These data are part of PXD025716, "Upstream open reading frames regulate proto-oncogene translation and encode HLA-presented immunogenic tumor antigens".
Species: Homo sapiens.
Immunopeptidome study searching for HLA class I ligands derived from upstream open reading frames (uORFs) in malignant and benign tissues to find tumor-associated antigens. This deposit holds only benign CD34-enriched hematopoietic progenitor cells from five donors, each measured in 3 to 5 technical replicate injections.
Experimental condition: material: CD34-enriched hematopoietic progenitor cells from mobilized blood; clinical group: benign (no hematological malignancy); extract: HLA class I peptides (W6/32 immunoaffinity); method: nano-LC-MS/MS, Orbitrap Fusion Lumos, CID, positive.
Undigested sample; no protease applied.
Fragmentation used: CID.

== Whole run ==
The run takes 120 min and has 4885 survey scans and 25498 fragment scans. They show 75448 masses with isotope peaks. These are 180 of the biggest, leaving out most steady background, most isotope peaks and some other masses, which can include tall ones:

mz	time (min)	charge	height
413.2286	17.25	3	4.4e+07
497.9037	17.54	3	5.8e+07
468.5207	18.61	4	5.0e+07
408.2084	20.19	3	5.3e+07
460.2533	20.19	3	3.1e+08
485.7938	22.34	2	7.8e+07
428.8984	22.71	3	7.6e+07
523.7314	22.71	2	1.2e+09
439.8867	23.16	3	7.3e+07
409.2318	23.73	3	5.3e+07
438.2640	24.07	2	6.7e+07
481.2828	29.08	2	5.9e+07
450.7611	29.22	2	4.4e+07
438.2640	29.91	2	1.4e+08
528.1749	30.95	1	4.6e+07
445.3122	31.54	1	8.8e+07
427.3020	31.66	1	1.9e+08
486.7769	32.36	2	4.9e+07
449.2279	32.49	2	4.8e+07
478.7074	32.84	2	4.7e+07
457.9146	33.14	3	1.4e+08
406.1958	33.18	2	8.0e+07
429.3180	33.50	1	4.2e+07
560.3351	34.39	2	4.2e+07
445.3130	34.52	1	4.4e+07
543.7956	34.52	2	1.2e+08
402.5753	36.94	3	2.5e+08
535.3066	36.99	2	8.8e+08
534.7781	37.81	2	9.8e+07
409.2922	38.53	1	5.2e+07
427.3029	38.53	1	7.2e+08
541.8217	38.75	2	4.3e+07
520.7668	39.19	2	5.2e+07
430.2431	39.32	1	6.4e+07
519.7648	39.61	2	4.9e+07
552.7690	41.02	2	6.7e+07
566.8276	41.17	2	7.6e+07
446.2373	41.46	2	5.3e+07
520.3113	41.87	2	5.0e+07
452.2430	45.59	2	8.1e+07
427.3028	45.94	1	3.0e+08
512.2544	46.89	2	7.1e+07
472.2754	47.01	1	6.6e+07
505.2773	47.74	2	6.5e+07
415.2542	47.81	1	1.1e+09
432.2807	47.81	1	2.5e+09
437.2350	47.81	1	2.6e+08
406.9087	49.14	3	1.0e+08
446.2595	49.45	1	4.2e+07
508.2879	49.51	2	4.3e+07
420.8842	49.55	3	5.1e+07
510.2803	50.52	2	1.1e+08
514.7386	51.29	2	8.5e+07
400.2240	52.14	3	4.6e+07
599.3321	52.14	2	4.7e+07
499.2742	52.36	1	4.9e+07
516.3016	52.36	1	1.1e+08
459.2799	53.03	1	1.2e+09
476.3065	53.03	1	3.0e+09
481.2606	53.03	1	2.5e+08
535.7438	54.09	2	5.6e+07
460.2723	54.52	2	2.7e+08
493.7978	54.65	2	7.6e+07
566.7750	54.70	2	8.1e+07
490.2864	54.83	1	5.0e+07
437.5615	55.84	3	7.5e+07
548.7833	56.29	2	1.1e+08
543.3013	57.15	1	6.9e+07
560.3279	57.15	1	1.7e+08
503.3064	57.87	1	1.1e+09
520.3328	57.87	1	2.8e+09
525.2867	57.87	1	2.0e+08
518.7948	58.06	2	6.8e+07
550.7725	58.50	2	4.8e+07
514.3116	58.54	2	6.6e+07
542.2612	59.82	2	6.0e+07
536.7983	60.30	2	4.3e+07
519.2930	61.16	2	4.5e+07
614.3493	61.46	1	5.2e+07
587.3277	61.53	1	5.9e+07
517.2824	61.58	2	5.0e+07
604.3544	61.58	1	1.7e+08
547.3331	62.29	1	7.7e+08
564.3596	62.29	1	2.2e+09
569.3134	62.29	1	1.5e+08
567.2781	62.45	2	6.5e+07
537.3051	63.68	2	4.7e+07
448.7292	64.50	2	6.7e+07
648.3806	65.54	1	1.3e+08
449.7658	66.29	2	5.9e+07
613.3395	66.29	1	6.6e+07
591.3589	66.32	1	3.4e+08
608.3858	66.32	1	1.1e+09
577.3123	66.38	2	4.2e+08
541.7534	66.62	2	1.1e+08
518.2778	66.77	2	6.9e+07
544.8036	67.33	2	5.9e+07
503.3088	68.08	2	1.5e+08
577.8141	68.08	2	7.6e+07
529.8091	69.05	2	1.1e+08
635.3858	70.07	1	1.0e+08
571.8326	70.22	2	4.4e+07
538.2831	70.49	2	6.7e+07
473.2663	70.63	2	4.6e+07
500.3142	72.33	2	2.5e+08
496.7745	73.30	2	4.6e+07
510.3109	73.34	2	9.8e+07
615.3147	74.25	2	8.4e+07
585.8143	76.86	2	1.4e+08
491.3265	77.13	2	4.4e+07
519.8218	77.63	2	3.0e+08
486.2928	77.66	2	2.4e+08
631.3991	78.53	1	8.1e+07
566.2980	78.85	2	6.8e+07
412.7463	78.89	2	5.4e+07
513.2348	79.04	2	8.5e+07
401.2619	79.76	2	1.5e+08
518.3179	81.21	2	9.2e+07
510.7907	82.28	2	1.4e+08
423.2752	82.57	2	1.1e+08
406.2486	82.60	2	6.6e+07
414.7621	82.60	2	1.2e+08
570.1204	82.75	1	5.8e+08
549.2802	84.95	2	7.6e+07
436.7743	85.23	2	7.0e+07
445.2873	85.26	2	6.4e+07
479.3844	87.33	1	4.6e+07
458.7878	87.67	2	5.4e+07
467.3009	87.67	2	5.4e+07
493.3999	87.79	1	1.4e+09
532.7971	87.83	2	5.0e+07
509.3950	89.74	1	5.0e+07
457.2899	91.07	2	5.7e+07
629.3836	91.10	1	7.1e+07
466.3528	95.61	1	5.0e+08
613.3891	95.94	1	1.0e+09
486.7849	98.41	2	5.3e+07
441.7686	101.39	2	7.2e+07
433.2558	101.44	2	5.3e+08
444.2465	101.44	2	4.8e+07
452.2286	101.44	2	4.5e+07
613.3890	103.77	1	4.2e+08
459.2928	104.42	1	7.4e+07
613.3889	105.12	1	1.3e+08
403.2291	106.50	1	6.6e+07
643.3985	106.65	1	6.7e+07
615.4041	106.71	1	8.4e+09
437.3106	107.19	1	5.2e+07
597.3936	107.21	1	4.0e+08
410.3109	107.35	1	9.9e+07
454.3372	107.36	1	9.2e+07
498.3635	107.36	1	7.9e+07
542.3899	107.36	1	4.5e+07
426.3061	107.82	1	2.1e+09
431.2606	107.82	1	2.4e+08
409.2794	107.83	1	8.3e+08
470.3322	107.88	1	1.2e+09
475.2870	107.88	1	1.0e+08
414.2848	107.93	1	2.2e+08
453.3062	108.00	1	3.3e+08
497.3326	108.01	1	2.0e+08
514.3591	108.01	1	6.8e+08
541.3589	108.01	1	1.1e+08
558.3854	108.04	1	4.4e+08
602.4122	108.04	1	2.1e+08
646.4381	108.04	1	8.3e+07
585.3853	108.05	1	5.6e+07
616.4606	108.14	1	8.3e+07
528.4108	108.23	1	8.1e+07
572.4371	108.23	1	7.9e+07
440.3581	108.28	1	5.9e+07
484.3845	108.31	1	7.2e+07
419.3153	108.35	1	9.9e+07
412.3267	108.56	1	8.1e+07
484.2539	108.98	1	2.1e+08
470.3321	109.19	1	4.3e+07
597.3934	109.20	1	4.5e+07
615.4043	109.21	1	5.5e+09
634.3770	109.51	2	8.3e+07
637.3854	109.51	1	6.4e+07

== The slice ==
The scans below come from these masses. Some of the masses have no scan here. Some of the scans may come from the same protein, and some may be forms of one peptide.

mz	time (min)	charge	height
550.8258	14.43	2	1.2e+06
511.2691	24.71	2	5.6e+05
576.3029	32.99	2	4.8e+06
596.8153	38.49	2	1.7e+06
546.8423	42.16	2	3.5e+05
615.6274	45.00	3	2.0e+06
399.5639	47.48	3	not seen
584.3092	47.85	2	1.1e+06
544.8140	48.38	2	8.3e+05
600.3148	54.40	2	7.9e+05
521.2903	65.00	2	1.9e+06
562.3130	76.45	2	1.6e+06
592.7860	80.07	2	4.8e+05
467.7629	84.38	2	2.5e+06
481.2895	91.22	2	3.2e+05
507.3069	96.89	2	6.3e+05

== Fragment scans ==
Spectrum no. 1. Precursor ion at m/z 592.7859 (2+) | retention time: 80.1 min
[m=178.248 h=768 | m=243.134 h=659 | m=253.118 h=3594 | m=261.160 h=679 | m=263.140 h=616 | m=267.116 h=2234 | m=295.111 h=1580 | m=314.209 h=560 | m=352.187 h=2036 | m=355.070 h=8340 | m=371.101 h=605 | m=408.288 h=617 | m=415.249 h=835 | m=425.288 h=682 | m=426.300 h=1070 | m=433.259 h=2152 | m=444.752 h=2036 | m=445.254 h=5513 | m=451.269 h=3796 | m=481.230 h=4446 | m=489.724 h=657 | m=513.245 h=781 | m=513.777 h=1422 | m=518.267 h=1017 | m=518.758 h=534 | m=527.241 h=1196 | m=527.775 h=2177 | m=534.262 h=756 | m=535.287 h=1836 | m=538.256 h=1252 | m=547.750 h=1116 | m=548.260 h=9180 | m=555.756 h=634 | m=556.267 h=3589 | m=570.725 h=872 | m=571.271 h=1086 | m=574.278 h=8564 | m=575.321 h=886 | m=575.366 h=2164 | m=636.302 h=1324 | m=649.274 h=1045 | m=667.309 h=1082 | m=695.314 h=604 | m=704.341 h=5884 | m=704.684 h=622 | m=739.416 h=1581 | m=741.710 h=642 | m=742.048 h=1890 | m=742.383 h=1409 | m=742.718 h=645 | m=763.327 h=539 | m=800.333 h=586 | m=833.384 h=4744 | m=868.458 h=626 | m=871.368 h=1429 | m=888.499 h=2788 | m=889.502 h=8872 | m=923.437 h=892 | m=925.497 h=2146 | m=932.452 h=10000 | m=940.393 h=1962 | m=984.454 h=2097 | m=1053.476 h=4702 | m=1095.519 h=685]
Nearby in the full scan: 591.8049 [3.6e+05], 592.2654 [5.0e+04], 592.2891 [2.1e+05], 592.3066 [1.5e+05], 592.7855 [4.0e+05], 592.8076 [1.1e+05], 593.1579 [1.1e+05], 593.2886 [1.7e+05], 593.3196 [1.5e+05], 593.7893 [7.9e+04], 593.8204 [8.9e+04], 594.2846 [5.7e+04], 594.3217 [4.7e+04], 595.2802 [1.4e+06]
Fragment assignments:
y2 253.118
y3 352.187
y4 481.230
y5 667.309
b2 261.160
b5 704.341
b6 833.384
b7 932.452
b8 1095.519
Proposed peptide: FLQEWEVYA
Chance of being right: 0.99

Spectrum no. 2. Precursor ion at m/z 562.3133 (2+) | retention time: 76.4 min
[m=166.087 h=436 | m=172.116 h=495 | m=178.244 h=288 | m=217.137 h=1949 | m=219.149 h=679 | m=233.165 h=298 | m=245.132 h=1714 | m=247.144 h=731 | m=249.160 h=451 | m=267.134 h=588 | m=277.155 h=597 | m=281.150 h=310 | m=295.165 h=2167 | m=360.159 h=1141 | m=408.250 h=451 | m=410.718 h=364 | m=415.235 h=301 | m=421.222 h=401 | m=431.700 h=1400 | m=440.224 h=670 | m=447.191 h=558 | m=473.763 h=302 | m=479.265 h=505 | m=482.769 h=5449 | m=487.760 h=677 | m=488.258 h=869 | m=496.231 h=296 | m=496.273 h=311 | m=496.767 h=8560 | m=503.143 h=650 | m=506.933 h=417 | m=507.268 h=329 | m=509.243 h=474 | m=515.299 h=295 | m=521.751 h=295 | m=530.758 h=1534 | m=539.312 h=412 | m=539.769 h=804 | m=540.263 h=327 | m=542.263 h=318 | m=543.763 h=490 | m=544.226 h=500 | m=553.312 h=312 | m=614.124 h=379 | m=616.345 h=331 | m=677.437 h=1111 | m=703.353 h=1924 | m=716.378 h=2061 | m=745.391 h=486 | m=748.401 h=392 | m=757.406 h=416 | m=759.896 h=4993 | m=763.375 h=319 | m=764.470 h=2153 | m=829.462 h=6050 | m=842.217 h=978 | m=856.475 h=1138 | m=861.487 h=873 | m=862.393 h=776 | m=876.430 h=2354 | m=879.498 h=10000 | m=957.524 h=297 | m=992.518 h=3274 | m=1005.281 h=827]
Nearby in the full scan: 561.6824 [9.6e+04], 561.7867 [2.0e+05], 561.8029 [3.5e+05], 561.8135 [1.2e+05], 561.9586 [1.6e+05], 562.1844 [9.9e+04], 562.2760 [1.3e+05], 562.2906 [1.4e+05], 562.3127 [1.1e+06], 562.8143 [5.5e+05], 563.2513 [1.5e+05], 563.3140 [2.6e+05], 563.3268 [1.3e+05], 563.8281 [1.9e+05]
Fragment assignments:
y2 295.165
y3 408.250
y5 677.437
y6 764.470
y7 879.498
b2 245.132
b3 360.159
b4 447.191
b6 716.378
b7 829.462
b7^2 415.235
b8 992.518
b8^2 496.767
y2-H2O 277.155
y7-H2O 861.487
b5-H2O 542.263
b8-H2O^2 487.760
b8-NH3^2 488.258
a2 217.137
precursor-H2O^2 553.312
Proposed peptide: MLDSLRIYL
Chance of being right: 0.99
Likely interfering peptide: FVMETFVHL (2+), giving b2 247.144, y4 515.299, y5 616.345, y6 745.391, y7 876.430

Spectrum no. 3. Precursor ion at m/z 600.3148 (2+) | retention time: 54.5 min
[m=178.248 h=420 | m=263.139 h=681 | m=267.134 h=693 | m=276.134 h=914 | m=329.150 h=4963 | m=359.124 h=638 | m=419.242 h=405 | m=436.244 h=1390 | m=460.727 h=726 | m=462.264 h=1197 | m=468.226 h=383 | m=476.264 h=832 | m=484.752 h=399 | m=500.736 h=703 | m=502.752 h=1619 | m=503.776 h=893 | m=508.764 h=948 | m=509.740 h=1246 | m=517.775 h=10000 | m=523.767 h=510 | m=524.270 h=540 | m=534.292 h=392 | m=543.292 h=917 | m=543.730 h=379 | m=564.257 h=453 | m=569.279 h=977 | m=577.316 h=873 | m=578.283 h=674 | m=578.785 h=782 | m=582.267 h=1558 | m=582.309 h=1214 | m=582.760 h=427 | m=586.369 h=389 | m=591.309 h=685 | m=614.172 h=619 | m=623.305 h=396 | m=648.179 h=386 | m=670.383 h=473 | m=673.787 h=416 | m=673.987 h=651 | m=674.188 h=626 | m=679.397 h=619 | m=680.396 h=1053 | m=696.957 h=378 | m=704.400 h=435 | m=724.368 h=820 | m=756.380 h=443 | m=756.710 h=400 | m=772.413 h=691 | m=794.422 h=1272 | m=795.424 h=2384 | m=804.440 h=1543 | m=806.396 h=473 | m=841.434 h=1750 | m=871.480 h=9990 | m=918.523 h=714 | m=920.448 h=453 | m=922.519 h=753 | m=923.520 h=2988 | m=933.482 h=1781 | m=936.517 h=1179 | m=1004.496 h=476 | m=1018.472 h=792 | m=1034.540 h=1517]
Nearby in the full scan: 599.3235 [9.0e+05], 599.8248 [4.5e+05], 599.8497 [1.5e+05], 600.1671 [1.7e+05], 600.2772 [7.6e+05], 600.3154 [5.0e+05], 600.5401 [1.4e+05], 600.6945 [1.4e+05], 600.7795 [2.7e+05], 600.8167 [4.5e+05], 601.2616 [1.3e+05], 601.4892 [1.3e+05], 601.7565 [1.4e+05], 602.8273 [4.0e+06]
Fragment assignments:
y2 329.150
y6 724.368
b4 476.264
b7 772.413
b8 871.480
b8^2 436.244
b9 1034.540
b9^2 517.775
precursor-H2O^2 591.309
Proposed peptide: GRVYPQAVYF
Chance of being right: 0.90
Likely interfering peptide: FQKDFLRPF (2+), giving y2 263.139, b2 276.134, y3 419.242, y5 679.397, y6 794.422, y7 922.519

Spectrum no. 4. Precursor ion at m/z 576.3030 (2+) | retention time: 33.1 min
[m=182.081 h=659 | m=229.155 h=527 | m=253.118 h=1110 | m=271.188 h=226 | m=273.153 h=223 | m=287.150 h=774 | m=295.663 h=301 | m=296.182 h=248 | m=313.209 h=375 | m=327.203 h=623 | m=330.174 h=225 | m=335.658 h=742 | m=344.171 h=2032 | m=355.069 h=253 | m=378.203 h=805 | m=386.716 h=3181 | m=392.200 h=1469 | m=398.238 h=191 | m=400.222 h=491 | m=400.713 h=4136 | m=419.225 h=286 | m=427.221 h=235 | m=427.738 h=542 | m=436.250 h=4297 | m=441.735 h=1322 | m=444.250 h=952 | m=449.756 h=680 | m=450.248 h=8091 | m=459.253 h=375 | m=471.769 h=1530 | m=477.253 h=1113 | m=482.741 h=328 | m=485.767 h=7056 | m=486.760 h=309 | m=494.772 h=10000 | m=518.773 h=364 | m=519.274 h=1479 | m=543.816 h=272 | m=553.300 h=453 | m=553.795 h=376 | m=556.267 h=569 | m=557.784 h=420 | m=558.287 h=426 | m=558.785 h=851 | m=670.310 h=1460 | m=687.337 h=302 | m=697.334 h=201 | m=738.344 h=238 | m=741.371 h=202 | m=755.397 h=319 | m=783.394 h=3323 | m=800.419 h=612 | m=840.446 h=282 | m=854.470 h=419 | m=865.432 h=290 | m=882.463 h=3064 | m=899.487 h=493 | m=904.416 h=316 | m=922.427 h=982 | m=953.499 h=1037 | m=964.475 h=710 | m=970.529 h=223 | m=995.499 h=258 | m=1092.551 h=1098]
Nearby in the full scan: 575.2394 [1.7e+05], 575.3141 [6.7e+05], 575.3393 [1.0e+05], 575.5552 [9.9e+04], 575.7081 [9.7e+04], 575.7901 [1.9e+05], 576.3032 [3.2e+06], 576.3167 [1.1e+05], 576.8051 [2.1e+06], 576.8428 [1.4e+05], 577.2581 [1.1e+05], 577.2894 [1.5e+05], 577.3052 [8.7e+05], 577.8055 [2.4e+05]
Fragment assignments:
y1 182.081
y2 253.118
y8 995.499
b2 313.209
b3 444.250
b4^2 287.150
b5 687.337
b5^2 344.171
b6 800.419
b6^2 400.713
b7 899.487
b7^2 450.248
b8 970.529
b8^2 485.767
b2-NH3 296.182
b3-NH3 427.221
b4-NH3 556.267
b5-NH3 670.310
b5-NH3^2 335.658
b6-NH3 783.394
b6-NH3^2 392.200
b7-NH3 882.463
b7-NH3^2 441.735
b8-NH3 953.499
b8-NH3^2 477.253
int(NLV) 327.203
int(NLVA) 398.238
Proposed peptide: RRMENLVAY
Chance of being right: 0.99

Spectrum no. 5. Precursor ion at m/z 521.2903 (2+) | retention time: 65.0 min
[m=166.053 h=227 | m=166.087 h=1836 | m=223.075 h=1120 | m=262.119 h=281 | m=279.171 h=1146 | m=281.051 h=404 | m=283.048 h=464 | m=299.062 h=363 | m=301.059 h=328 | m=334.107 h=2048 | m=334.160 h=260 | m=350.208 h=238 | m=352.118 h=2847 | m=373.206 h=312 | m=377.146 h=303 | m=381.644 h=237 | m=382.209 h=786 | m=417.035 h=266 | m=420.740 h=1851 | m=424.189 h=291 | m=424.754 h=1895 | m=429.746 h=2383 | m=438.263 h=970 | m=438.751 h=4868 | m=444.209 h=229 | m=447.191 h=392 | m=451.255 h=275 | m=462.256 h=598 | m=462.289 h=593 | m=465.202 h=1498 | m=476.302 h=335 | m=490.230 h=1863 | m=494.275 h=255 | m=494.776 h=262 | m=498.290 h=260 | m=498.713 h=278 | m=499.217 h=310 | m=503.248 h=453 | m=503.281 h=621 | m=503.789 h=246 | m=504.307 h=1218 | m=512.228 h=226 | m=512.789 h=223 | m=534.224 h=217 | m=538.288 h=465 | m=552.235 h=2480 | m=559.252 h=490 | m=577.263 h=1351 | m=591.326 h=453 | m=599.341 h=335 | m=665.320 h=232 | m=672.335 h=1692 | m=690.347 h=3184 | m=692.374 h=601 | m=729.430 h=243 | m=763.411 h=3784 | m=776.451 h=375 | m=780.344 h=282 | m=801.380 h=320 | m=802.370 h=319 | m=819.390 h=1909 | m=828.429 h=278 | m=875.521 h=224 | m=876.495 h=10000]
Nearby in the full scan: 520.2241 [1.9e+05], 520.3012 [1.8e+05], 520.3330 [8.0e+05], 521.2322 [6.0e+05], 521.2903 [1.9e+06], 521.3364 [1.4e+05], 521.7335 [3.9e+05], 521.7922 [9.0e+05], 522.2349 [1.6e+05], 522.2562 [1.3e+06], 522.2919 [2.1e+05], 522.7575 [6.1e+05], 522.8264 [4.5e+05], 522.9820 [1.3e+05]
Fragment assignments:
y1 166.087
y2 279.171
y3 350.208
y4 451.255
y5 538.288
b5 591.326
b6 692.374
b7 763.411
b7^2 382.209
b8 876.495
b8^2 438.751
b7-H2O^2 373.206
b8-H2O^2 429.746
Proposed peptide: SRIFSTALF
Chance of being right: 0.99
Likely interfering peptide: NFDLSIEGM(ox) (2+), giving y1 166.053, y2 223.075, b2 262.119, y3 352.118, b3 377.146, y4 465.202, b4 490.230, y5 552.235, b5 577.263, y6 665.320, b6 690.347, y7 780.344, b7 819.390

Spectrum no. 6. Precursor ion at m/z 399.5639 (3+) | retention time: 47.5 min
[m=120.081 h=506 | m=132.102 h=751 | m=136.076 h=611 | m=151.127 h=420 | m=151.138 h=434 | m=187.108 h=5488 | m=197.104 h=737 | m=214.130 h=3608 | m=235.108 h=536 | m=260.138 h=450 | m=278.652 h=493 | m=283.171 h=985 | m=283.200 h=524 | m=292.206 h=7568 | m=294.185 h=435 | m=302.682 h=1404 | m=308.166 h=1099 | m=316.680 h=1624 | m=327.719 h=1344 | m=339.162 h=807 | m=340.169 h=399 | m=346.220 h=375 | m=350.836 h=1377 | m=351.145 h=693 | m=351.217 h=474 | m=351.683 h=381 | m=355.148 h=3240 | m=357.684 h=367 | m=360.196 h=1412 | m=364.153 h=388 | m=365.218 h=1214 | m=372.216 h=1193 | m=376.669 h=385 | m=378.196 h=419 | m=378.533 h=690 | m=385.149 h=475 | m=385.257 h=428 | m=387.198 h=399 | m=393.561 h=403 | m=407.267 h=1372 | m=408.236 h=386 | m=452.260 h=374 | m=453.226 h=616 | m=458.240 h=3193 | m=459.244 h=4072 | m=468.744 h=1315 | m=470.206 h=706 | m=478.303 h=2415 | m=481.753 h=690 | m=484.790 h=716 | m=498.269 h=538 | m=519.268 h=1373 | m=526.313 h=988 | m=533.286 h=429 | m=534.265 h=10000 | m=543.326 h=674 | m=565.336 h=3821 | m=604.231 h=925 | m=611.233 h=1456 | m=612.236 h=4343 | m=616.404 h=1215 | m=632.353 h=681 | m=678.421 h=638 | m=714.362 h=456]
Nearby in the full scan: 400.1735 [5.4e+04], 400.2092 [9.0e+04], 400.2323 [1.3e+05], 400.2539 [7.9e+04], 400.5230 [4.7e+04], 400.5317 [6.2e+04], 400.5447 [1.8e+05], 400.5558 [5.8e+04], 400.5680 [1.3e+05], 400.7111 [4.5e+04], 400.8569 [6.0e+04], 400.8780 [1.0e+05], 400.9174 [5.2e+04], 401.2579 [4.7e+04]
Fragment assignments:
y2 294.185
y3 407.267
y4 478.303
y5 565.336
y5^2 283.171
y6 678.421
b4 519.268
b4^2 260.138
b5 632.353
b5^2 316.680
b6^2 360.196
b8^2 452.260
b5-NH3^2 308.166
b6-NH3^2 351.683
b7-NH3^2 387.198
precursor-H2O^3 393.561
immonium F 120.081
immonium Y 136.076
Proposed peptide: ARYQLSAIFK
Chance of being right: 0.99

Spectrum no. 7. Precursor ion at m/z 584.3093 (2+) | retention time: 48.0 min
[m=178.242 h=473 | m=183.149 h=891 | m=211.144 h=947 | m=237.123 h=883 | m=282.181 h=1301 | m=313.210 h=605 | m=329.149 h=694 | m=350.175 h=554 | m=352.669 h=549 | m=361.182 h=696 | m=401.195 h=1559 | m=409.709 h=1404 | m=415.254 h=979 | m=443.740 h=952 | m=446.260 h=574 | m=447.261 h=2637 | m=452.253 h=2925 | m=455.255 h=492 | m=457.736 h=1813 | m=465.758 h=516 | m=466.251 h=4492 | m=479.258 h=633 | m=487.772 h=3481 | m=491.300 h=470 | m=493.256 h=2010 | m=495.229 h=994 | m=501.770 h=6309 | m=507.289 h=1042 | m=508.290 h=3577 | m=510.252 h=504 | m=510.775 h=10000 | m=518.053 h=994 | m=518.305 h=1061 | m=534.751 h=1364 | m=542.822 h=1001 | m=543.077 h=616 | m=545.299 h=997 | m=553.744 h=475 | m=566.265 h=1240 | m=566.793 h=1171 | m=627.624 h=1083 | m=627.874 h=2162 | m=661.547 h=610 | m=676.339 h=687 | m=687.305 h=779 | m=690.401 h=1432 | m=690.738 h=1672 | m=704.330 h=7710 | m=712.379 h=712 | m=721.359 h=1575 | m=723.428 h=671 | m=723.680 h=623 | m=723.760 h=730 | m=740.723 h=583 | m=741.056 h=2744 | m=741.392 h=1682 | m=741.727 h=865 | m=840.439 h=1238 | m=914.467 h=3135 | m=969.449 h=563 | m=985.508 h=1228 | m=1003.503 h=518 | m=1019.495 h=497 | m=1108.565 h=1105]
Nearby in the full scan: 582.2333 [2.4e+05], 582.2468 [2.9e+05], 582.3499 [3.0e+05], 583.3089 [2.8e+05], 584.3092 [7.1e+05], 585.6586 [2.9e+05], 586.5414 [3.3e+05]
Fragment assignments:
y2 237.123
y4 447.261
b2 313.210
b5 721.359
b5^2 361.182
b6^2 409.709
b7^2 466.251
b8^2 501.770
b5-NH3 704.330
b5-NH3^2 352.669
b6-NH3^2 401.195
b7-NH3 914.467
b7-NH3^2 457.736
b8-NH3 985.508
b8-NH3^2 493.256
int(PLA) 282.181
Proposed peptide: RRNYMPLAF
Chance of being right: 0.99

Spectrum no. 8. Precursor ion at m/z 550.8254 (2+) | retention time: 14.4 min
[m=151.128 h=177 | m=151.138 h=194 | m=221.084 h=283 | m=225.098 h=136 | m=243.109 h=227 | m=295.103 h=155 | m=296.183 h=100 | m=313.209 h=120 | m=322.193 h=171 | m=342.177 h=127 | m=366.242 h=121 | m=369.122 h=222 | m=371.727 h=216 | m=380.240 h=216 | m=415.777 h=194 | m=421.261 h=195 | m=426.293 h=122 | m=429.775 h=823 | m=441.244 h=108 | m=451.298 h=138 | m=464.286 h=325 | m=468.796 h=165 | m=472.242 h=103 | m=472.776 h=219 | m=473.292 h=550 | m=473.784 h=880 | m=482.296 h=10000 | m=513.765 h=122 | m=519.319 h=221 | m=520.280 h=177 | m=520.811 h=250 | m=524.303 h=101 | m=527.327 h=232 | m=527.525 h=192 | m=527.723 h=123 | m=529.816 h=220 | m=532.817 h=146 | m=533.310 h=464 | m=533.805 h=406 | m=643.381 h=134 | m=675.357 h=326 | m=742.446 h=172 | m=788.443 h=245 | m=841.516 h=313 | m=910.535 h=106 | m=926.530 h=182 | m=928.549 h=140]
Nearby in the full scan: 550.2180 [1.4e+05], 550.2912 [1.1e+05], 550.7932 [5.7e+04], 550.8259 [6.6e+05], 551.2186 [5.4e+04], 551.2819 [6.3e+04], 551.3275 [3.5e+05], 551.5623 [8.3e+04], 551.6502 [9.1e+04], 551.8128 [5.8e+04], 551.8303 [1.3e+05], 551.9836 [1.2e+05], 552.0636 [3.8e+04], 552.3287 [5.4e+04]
Fragment assignments:
y2 243.109
y3 342.177
y4 441.244
y6 675.357
y7 788.443
y8^2 472.776
b2 313.209
b3 426.293
b6^2 380.240
b7^2 429.775
b8^2 473.292
y2-H2O 225.098
y8-H2O 926.530
b2-NH3 296.183
b5-NH3 643.381
b5-NH3^2 322.193
b6-NH3 742.446
b6-NH3^2 371.727
b7-NH3 841.516
b7-NH3^2 421.261
b8-NH3 928.549
b8-H2O^2 464.286
Proposed peptide: RRLPHVVSH
Chance of being right: 0.99

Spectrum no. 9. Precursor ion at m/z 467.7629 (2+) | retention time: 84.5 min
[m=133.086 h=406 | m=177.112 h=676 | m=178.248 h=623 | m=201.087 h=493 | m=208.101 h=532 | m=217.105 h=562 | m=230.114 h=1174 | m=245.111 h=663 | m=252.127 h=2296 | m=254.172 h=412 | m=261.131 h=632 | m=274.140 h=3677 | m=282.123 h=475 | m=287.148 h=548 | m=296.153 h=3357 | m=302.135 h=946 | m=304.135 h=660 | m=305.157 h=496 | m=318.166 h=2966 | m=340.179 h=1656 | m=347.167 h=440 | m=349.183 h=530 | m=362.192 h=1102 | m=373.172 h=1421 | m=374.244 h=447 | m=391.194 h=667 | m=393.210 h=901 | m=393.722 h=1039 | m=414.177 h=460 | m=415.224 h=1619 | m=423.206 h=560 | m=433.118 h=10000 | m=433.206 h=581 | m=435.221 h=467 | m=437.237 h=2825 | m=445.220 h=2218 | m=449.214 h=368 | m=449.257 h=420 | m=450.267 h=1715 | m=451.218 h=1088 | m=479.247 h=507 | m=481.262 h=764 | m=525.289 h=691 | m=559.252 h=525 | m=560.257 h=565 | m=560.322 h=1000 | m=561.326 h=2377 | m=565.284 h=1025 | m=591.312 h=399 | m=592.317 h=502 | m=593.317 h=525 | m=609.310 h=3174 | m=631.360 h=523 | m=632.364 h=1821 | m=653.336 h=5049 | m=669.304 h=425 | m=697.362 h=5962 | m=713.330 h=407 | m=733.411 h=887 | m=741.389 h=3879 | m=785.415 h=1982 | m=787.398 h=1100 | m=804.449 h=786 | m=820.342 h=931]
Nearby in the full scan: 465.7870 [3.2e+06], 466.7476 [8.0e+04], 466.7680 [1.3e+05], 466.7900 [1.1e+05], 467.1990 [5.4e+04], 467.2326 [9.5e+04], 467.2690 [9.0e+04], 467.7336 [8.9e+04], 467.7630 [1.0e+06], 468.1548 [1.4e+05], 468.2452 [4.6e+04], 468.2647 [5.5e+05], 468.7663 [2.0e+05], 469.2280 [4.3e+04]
Fragment assignments: no assignments
Proposed peptide: unknown

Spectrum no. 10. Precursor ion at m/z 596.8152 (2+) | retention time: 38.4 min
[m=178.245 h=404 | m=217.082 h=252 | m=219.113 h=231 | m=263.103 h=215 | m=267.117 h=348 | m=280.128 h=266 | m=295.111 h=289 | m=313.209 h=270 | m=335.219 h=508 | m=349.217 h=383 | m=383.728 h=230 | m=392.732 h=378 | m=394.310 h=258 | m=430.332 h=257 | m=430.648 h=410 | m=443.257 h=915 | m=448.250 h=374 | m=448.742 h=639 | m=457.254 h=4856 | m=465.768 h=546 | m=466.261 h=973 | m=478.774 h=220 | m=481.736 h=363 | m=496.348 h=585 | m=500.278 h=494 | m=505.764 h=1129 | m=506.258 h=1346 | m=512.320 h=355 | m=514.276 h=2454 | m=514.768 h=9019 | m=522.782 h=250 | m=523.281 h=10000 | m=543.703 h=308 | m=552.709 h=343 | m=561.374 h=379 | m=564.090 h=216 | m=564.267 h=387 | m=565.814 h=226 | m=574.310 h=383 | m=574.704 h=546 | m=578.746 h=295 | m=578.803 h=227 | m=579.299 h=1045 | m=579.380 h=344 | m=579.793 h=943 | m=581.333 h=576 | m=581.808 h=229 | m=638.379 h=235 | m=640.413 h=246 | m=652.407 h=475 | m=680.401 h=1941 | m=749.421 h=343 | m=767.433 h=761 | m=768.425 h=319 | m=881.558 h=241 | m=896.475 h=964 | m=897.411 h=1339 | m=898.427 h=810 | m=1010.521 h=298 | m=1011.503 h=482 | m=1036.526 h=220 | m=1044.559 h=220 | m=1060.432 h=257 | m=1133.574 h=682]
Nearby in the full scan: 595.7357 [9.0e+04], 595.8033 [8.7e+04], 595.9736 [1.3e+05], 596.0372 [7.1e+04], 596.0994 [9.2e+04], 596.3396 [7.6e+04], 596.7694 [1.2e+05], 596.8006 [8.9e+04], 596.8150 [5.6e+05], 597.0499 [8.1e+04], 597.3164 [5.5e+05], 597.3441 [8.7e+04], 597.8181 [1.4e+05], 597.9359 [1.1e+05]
Fragment assignments:
y2 280.128
y8 1036.526
b2 313.209
b5^2 349.217
b6^2 392.732
b7^2 457.254
b8^2 514.276
y2-NH3 263.103
b4-NH3 581.333
b5-NH3 680.401
b6-NH3 767.433
b6-H2O^2 383.728
b7-NH3 896.475
b7-H2O^2 448.250
b7-NH3^2 448.742
b8-NH3 1010.521
b8-NH3^2 505.764
Proposed peptide: RRVWVSENF
Chance of being right: 0.99

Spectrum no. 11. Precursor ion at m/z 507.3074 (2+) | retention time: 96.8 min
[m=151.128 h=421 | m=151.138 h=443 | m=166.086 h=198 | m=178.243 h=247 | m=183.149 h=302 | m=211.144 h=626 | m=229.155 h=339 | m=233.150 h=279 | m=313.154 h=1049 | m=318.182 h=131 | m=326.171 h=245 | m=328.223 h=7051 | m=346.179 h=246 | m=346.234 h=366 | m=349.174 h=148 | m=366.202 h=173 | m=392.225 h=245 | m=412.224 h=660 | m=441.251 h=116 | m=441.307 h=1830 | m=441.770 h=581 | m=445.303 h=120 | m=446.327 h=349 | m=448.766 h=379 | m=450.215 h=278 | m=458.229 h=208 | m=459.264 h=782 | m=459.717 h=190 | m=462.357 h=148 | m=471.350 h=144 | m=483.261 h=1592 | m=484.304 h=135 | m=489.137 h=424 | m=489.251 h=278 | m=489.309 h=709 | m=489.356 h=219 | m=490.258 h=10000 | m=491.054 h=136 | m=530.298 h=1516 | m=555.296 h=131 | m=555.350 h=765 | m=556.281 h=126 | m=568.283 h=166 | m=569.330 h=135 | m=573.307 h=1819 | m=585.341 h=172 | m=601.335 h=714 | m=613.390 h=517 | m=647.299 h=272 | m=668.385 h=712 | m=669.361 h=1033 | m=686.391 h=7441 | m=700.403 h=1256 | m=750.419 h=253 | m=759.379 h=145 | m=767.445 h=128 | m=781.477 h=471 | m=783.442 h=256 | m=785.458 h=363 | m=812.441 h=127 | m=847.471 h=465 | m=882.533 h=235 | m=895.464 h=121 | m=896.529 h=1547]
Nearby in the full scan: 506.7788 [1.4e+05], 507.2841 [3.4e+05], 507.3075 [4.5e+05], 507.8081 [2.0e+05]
Fragment assignments:
y3 328.223
y4 441.307
y5 555.350
b3 346.179
b4 459.264
b5 573.307
b6 686.391
b7 783.442
b8 896.529
b4-H2O 441.251
b5-H2O 555.296
b5-NH3 556.281
b6-H2O 668.385
b6-NH3 669.361
a3 318.182
int(IP-CO) 183.149
int(IP) 211.144
Proposed peptide: TMLLNIPLV
Chance of being right: 0.99
Likely interfering peptide: VYPGIAVFF (2+), giving y1 166.086, y2 313.154, y3 412.224, y4 483.261, b5 530.298, b6 601.335, b7 700.403, y7 750.419, b8 847.471

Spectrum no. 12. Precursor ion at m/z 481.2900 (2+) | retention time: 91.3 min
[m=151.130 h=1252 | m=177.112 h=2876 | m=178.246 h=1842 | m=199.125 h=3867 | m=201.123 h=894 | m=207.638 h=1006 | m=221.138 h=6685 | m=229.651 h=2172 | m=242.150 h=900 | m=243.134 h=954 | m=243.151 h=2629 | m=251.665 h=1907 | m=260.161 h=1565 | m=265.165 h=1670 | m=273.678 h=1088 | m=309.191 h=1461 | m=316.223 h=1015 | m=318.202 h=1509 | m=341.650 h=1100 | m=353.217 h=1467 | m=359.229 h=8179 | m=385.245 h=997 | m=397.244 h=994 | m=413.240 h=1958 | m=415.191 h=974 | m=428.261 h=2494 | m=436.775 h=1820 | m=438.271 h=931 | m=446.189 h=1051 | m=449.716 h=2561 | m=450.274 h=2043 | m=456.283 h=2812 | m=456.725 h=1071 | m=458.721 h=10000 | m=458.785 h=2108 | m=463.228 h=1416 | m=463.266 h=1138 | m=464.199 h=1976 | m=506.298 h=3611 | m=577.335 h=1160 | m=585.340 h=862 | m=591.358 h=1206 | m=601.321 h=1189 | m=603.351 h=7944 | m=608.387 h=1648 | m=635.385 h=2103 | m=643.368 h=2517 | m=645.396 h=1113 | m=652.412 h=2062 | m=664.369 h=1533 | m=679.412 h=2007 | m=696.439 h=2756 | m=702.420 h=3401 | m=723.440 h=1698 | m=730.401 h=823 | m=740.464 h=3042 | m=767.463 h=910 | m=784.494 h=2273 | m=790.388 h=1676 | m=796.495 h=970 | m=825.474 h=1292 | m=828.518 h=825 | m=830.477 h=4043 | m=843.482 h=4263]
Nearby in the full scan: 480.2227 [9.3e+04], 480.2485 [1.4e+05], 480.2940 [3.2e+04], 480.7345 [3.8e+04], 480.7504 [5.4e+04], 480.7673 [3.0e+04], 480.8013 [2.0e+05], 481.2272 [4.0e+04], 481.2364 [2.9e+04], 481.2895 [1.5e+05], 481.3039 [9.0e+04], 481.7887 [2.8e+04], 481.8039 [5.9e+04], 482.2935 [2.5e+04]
Fragment assignments:
y2 260.161
y3 359.229
y4 506.298
y5 577.335
y6 664.369
b4 385.245
b5 456.283
b6 603.351
b7 702.420
b8 830.477
y2-H2O 242.150
y2-NH3 243.134
b5-H2O 438.271
b6-H2O 585.340
Proposed peptide: ALLSAFVQL
Chance of being right: 0.99

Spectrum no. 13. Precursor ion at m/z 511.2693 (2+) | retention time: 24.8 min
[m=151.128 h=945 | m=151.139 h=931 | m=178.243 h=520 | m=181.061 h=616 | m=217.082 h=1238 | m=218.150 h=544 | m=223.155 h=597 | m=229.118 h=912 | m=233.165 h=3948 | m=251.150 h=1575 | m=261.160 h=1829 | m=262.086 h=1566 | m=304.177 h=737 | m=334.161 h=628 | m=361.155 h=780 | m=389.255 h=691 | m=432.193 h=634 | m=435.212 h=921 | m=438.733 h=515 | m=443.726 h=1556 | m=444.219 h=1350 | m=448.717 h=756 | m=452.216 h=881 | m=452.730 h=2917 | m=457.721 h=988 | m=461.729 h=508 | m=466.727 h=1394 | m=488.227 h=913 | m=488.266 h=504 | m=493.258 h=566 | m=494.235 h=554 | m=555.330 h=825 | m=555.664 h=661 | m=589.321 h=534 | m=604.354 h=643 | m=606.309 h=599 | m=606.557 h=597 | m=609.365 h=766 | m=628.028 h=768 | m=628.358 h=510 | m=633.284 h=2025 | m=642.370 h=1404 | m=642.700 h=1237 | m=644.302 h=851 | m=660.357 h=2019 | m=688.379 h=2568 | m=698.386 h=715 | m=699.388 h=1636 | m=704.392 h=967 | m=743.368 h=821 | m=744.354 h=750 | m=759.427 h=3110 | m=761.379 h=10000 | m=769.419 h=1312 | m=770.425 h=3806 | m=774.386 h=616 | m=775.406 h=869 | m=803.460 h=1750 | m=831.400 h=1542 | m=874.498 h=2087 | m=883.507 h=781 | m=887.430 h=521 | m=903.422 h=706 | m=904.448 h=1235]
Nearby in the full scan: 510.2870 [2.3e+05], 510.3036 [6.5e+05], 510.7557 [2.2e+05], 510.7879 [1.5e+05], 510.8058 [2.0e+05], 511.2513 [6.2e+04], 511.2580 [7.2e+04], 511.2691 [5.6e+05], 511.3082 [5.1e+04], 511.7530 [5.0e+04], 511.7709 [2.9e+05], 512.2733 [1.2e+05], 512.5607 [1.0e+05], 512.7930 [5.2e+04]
Fragment assignments:
y3 334.161
y6 633.284
y7 761.379
b2 261.160
b3 389.255
b6 688.379
b7 775.406
b8 904.448
b8^2 452.730
y2-H2O 229.118
y7-H2O 743.368
y7-NH3 744.354
b8-NH3 887.430
b8-H2O^2 443.726
b8-NH3^2 444.219
a2 233.165
Proposed peptide: FLKNGQSEV
Chance of being right: 0.99

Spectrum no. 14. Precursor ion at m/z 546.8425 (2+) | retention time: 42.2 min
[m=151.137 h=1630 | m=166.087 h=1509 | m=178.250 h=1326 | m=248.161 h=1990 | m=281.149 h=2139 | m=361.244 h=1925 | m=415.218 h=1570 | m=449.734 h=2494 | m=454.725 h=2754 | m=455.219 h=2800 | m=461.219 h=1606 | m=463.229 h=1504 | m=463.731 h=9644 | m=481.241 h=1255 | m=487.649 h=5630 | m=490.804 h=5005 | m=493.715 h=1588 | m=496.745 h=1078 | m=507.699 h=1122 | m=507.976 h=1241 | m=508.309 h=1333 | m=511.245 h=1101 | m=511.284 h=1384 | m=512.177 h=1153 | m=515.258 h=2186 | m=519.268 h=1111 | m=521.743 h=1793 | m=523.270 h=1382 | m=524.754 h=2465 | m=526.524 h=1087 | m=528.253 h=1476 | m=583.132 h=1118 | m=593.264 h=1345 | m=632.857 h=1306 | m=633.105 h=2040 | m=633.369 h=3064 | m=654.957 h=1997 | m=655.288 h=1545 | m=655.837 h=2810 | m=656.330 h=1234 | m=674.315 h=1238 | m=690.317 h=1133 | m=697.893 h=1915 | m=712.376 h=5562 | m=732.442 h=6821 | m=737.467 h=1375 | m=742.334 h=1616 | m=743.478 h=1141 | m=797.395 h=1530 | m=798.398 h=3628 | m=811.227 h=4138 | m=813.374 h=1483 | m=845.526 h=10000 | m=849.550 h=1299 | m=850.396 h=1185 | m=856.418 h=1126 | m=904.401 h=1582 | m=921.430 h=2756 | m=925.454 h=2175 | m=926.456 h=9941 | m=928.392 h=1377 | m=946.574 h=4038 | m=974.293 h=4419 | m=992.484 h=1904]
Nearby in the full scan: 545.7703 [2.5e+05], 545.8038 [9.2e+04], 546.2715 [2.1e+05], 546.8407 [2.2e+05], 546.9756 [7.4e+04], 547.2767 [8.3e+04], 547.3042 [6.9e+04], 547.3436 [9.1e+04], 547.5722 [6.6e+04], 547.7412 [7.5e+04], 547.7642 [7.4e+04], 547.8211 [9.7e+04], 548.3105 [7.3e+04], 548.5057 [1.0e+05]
Fragment assignments:
y2 248.161
y3 361.244
y7 849.550
b5 633.369
b6 732.442
b7 845.526
b8 946.574
Proposed peptide: SRYLLVLTK
Chance of being right: 0.98

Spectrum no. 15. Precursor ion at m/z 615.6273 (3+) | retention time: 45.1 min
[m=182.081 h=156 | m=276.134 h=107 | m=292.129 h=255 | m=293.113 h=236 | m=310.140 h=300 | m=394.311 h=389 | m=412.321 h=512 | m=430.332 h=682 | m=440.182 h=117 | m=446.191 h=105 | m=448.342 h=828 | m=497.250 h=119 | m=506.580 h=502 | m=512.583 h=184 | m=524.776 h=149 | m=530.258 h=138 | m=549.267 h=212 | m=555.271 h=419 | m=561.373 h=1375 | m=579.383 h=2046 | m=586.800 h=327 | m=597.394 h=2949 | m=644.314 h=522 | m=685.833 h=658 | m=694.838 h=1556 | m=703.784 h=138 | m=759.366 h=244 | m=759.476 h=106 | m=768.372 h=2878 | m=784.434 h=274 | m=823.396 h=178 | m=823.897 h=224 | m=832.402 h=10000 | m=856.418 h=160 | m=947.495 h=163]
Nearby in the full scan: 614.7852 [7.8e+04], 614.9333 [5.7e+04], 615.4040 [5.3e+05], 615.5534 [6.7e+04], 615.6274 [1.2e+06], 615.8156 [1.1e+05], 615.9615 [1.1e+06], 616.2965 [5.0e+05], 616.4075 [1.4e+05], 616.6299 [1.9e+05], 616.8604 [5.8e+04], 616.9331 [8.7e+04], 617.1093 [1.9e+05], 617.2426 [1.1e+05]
Fragment assignments:
y1 182.081
y2 310.140
b8^2 530.258
b9^2 586.800
b10^2 644.314
b11^2 694.838
b12^2 768.372
b13^2 832.402
y2-H2O 292.129
y2-NH3 293.113
y3-NH3 440.182
b11-H2O^2 685.833
b12-H2O^2 759.366
b13-H2O^2 823.396
int(FQ) 276.134
b13-H2O^2 isotope 823.897
Proposed peptide: RRFNQNQDLDTFQY
Chance of being right: 0.90

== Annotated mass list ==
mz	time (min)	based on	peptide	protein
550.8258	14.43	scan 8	RRLPHVVSH	TRRAP
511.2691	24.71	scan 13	FLKNGQSEV	DOCK11
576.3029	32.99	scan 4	RRMENLVAY	EP300 (or a close relative)
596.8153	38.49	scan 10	RRVWVSENF	TRRAP
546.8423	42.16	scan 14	SRYLLVLTK	RNF213
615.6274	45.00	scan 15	RRFNQNQDLDTFQY	RNF213
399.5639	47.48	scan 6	ARYQLSAIFK	TRRAP
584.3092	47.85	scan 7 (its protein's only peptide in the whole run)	RRNYMPLAF	DCTN4 (rests on one peptide)
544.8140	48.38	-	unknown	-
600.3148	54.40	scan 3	GRVYPQAVYF	TRRAP
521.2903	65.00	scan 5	SRIFSTALF	RNF213
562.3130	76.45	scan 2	MLDSLRIYL	TRRAP
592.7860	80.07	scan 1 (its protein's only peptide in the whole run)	FLQEWEVYA	SDHAF3 (rests on one peptide)
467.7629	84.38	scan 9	unknown	-
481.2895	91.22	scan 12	ALLSAFVQL	TRRAP
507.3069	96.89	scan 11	TMLLNIPLV	RNF213

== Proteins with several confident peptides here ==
- Scans 2, 3, 6, 8, 10 and 12: 6 peptides of Transformation/transcription domain-associated protein (TRRAP, Q9Y4A5). These scans cover residues 460-469, 1668-1676, 1824-1832, 2609-2617, 2920-2928 and 3258-3267 of its 3859 residues.
- Scans 5, 11, 14 and 15: 4 peptides of E3 ubiquitin-protein ligase RNF213 (RNF213, Q63HN8). These scans cover residues 2172-2185, 3039-3047, 3672-3680 and 3921-3929 of its 5207 residues.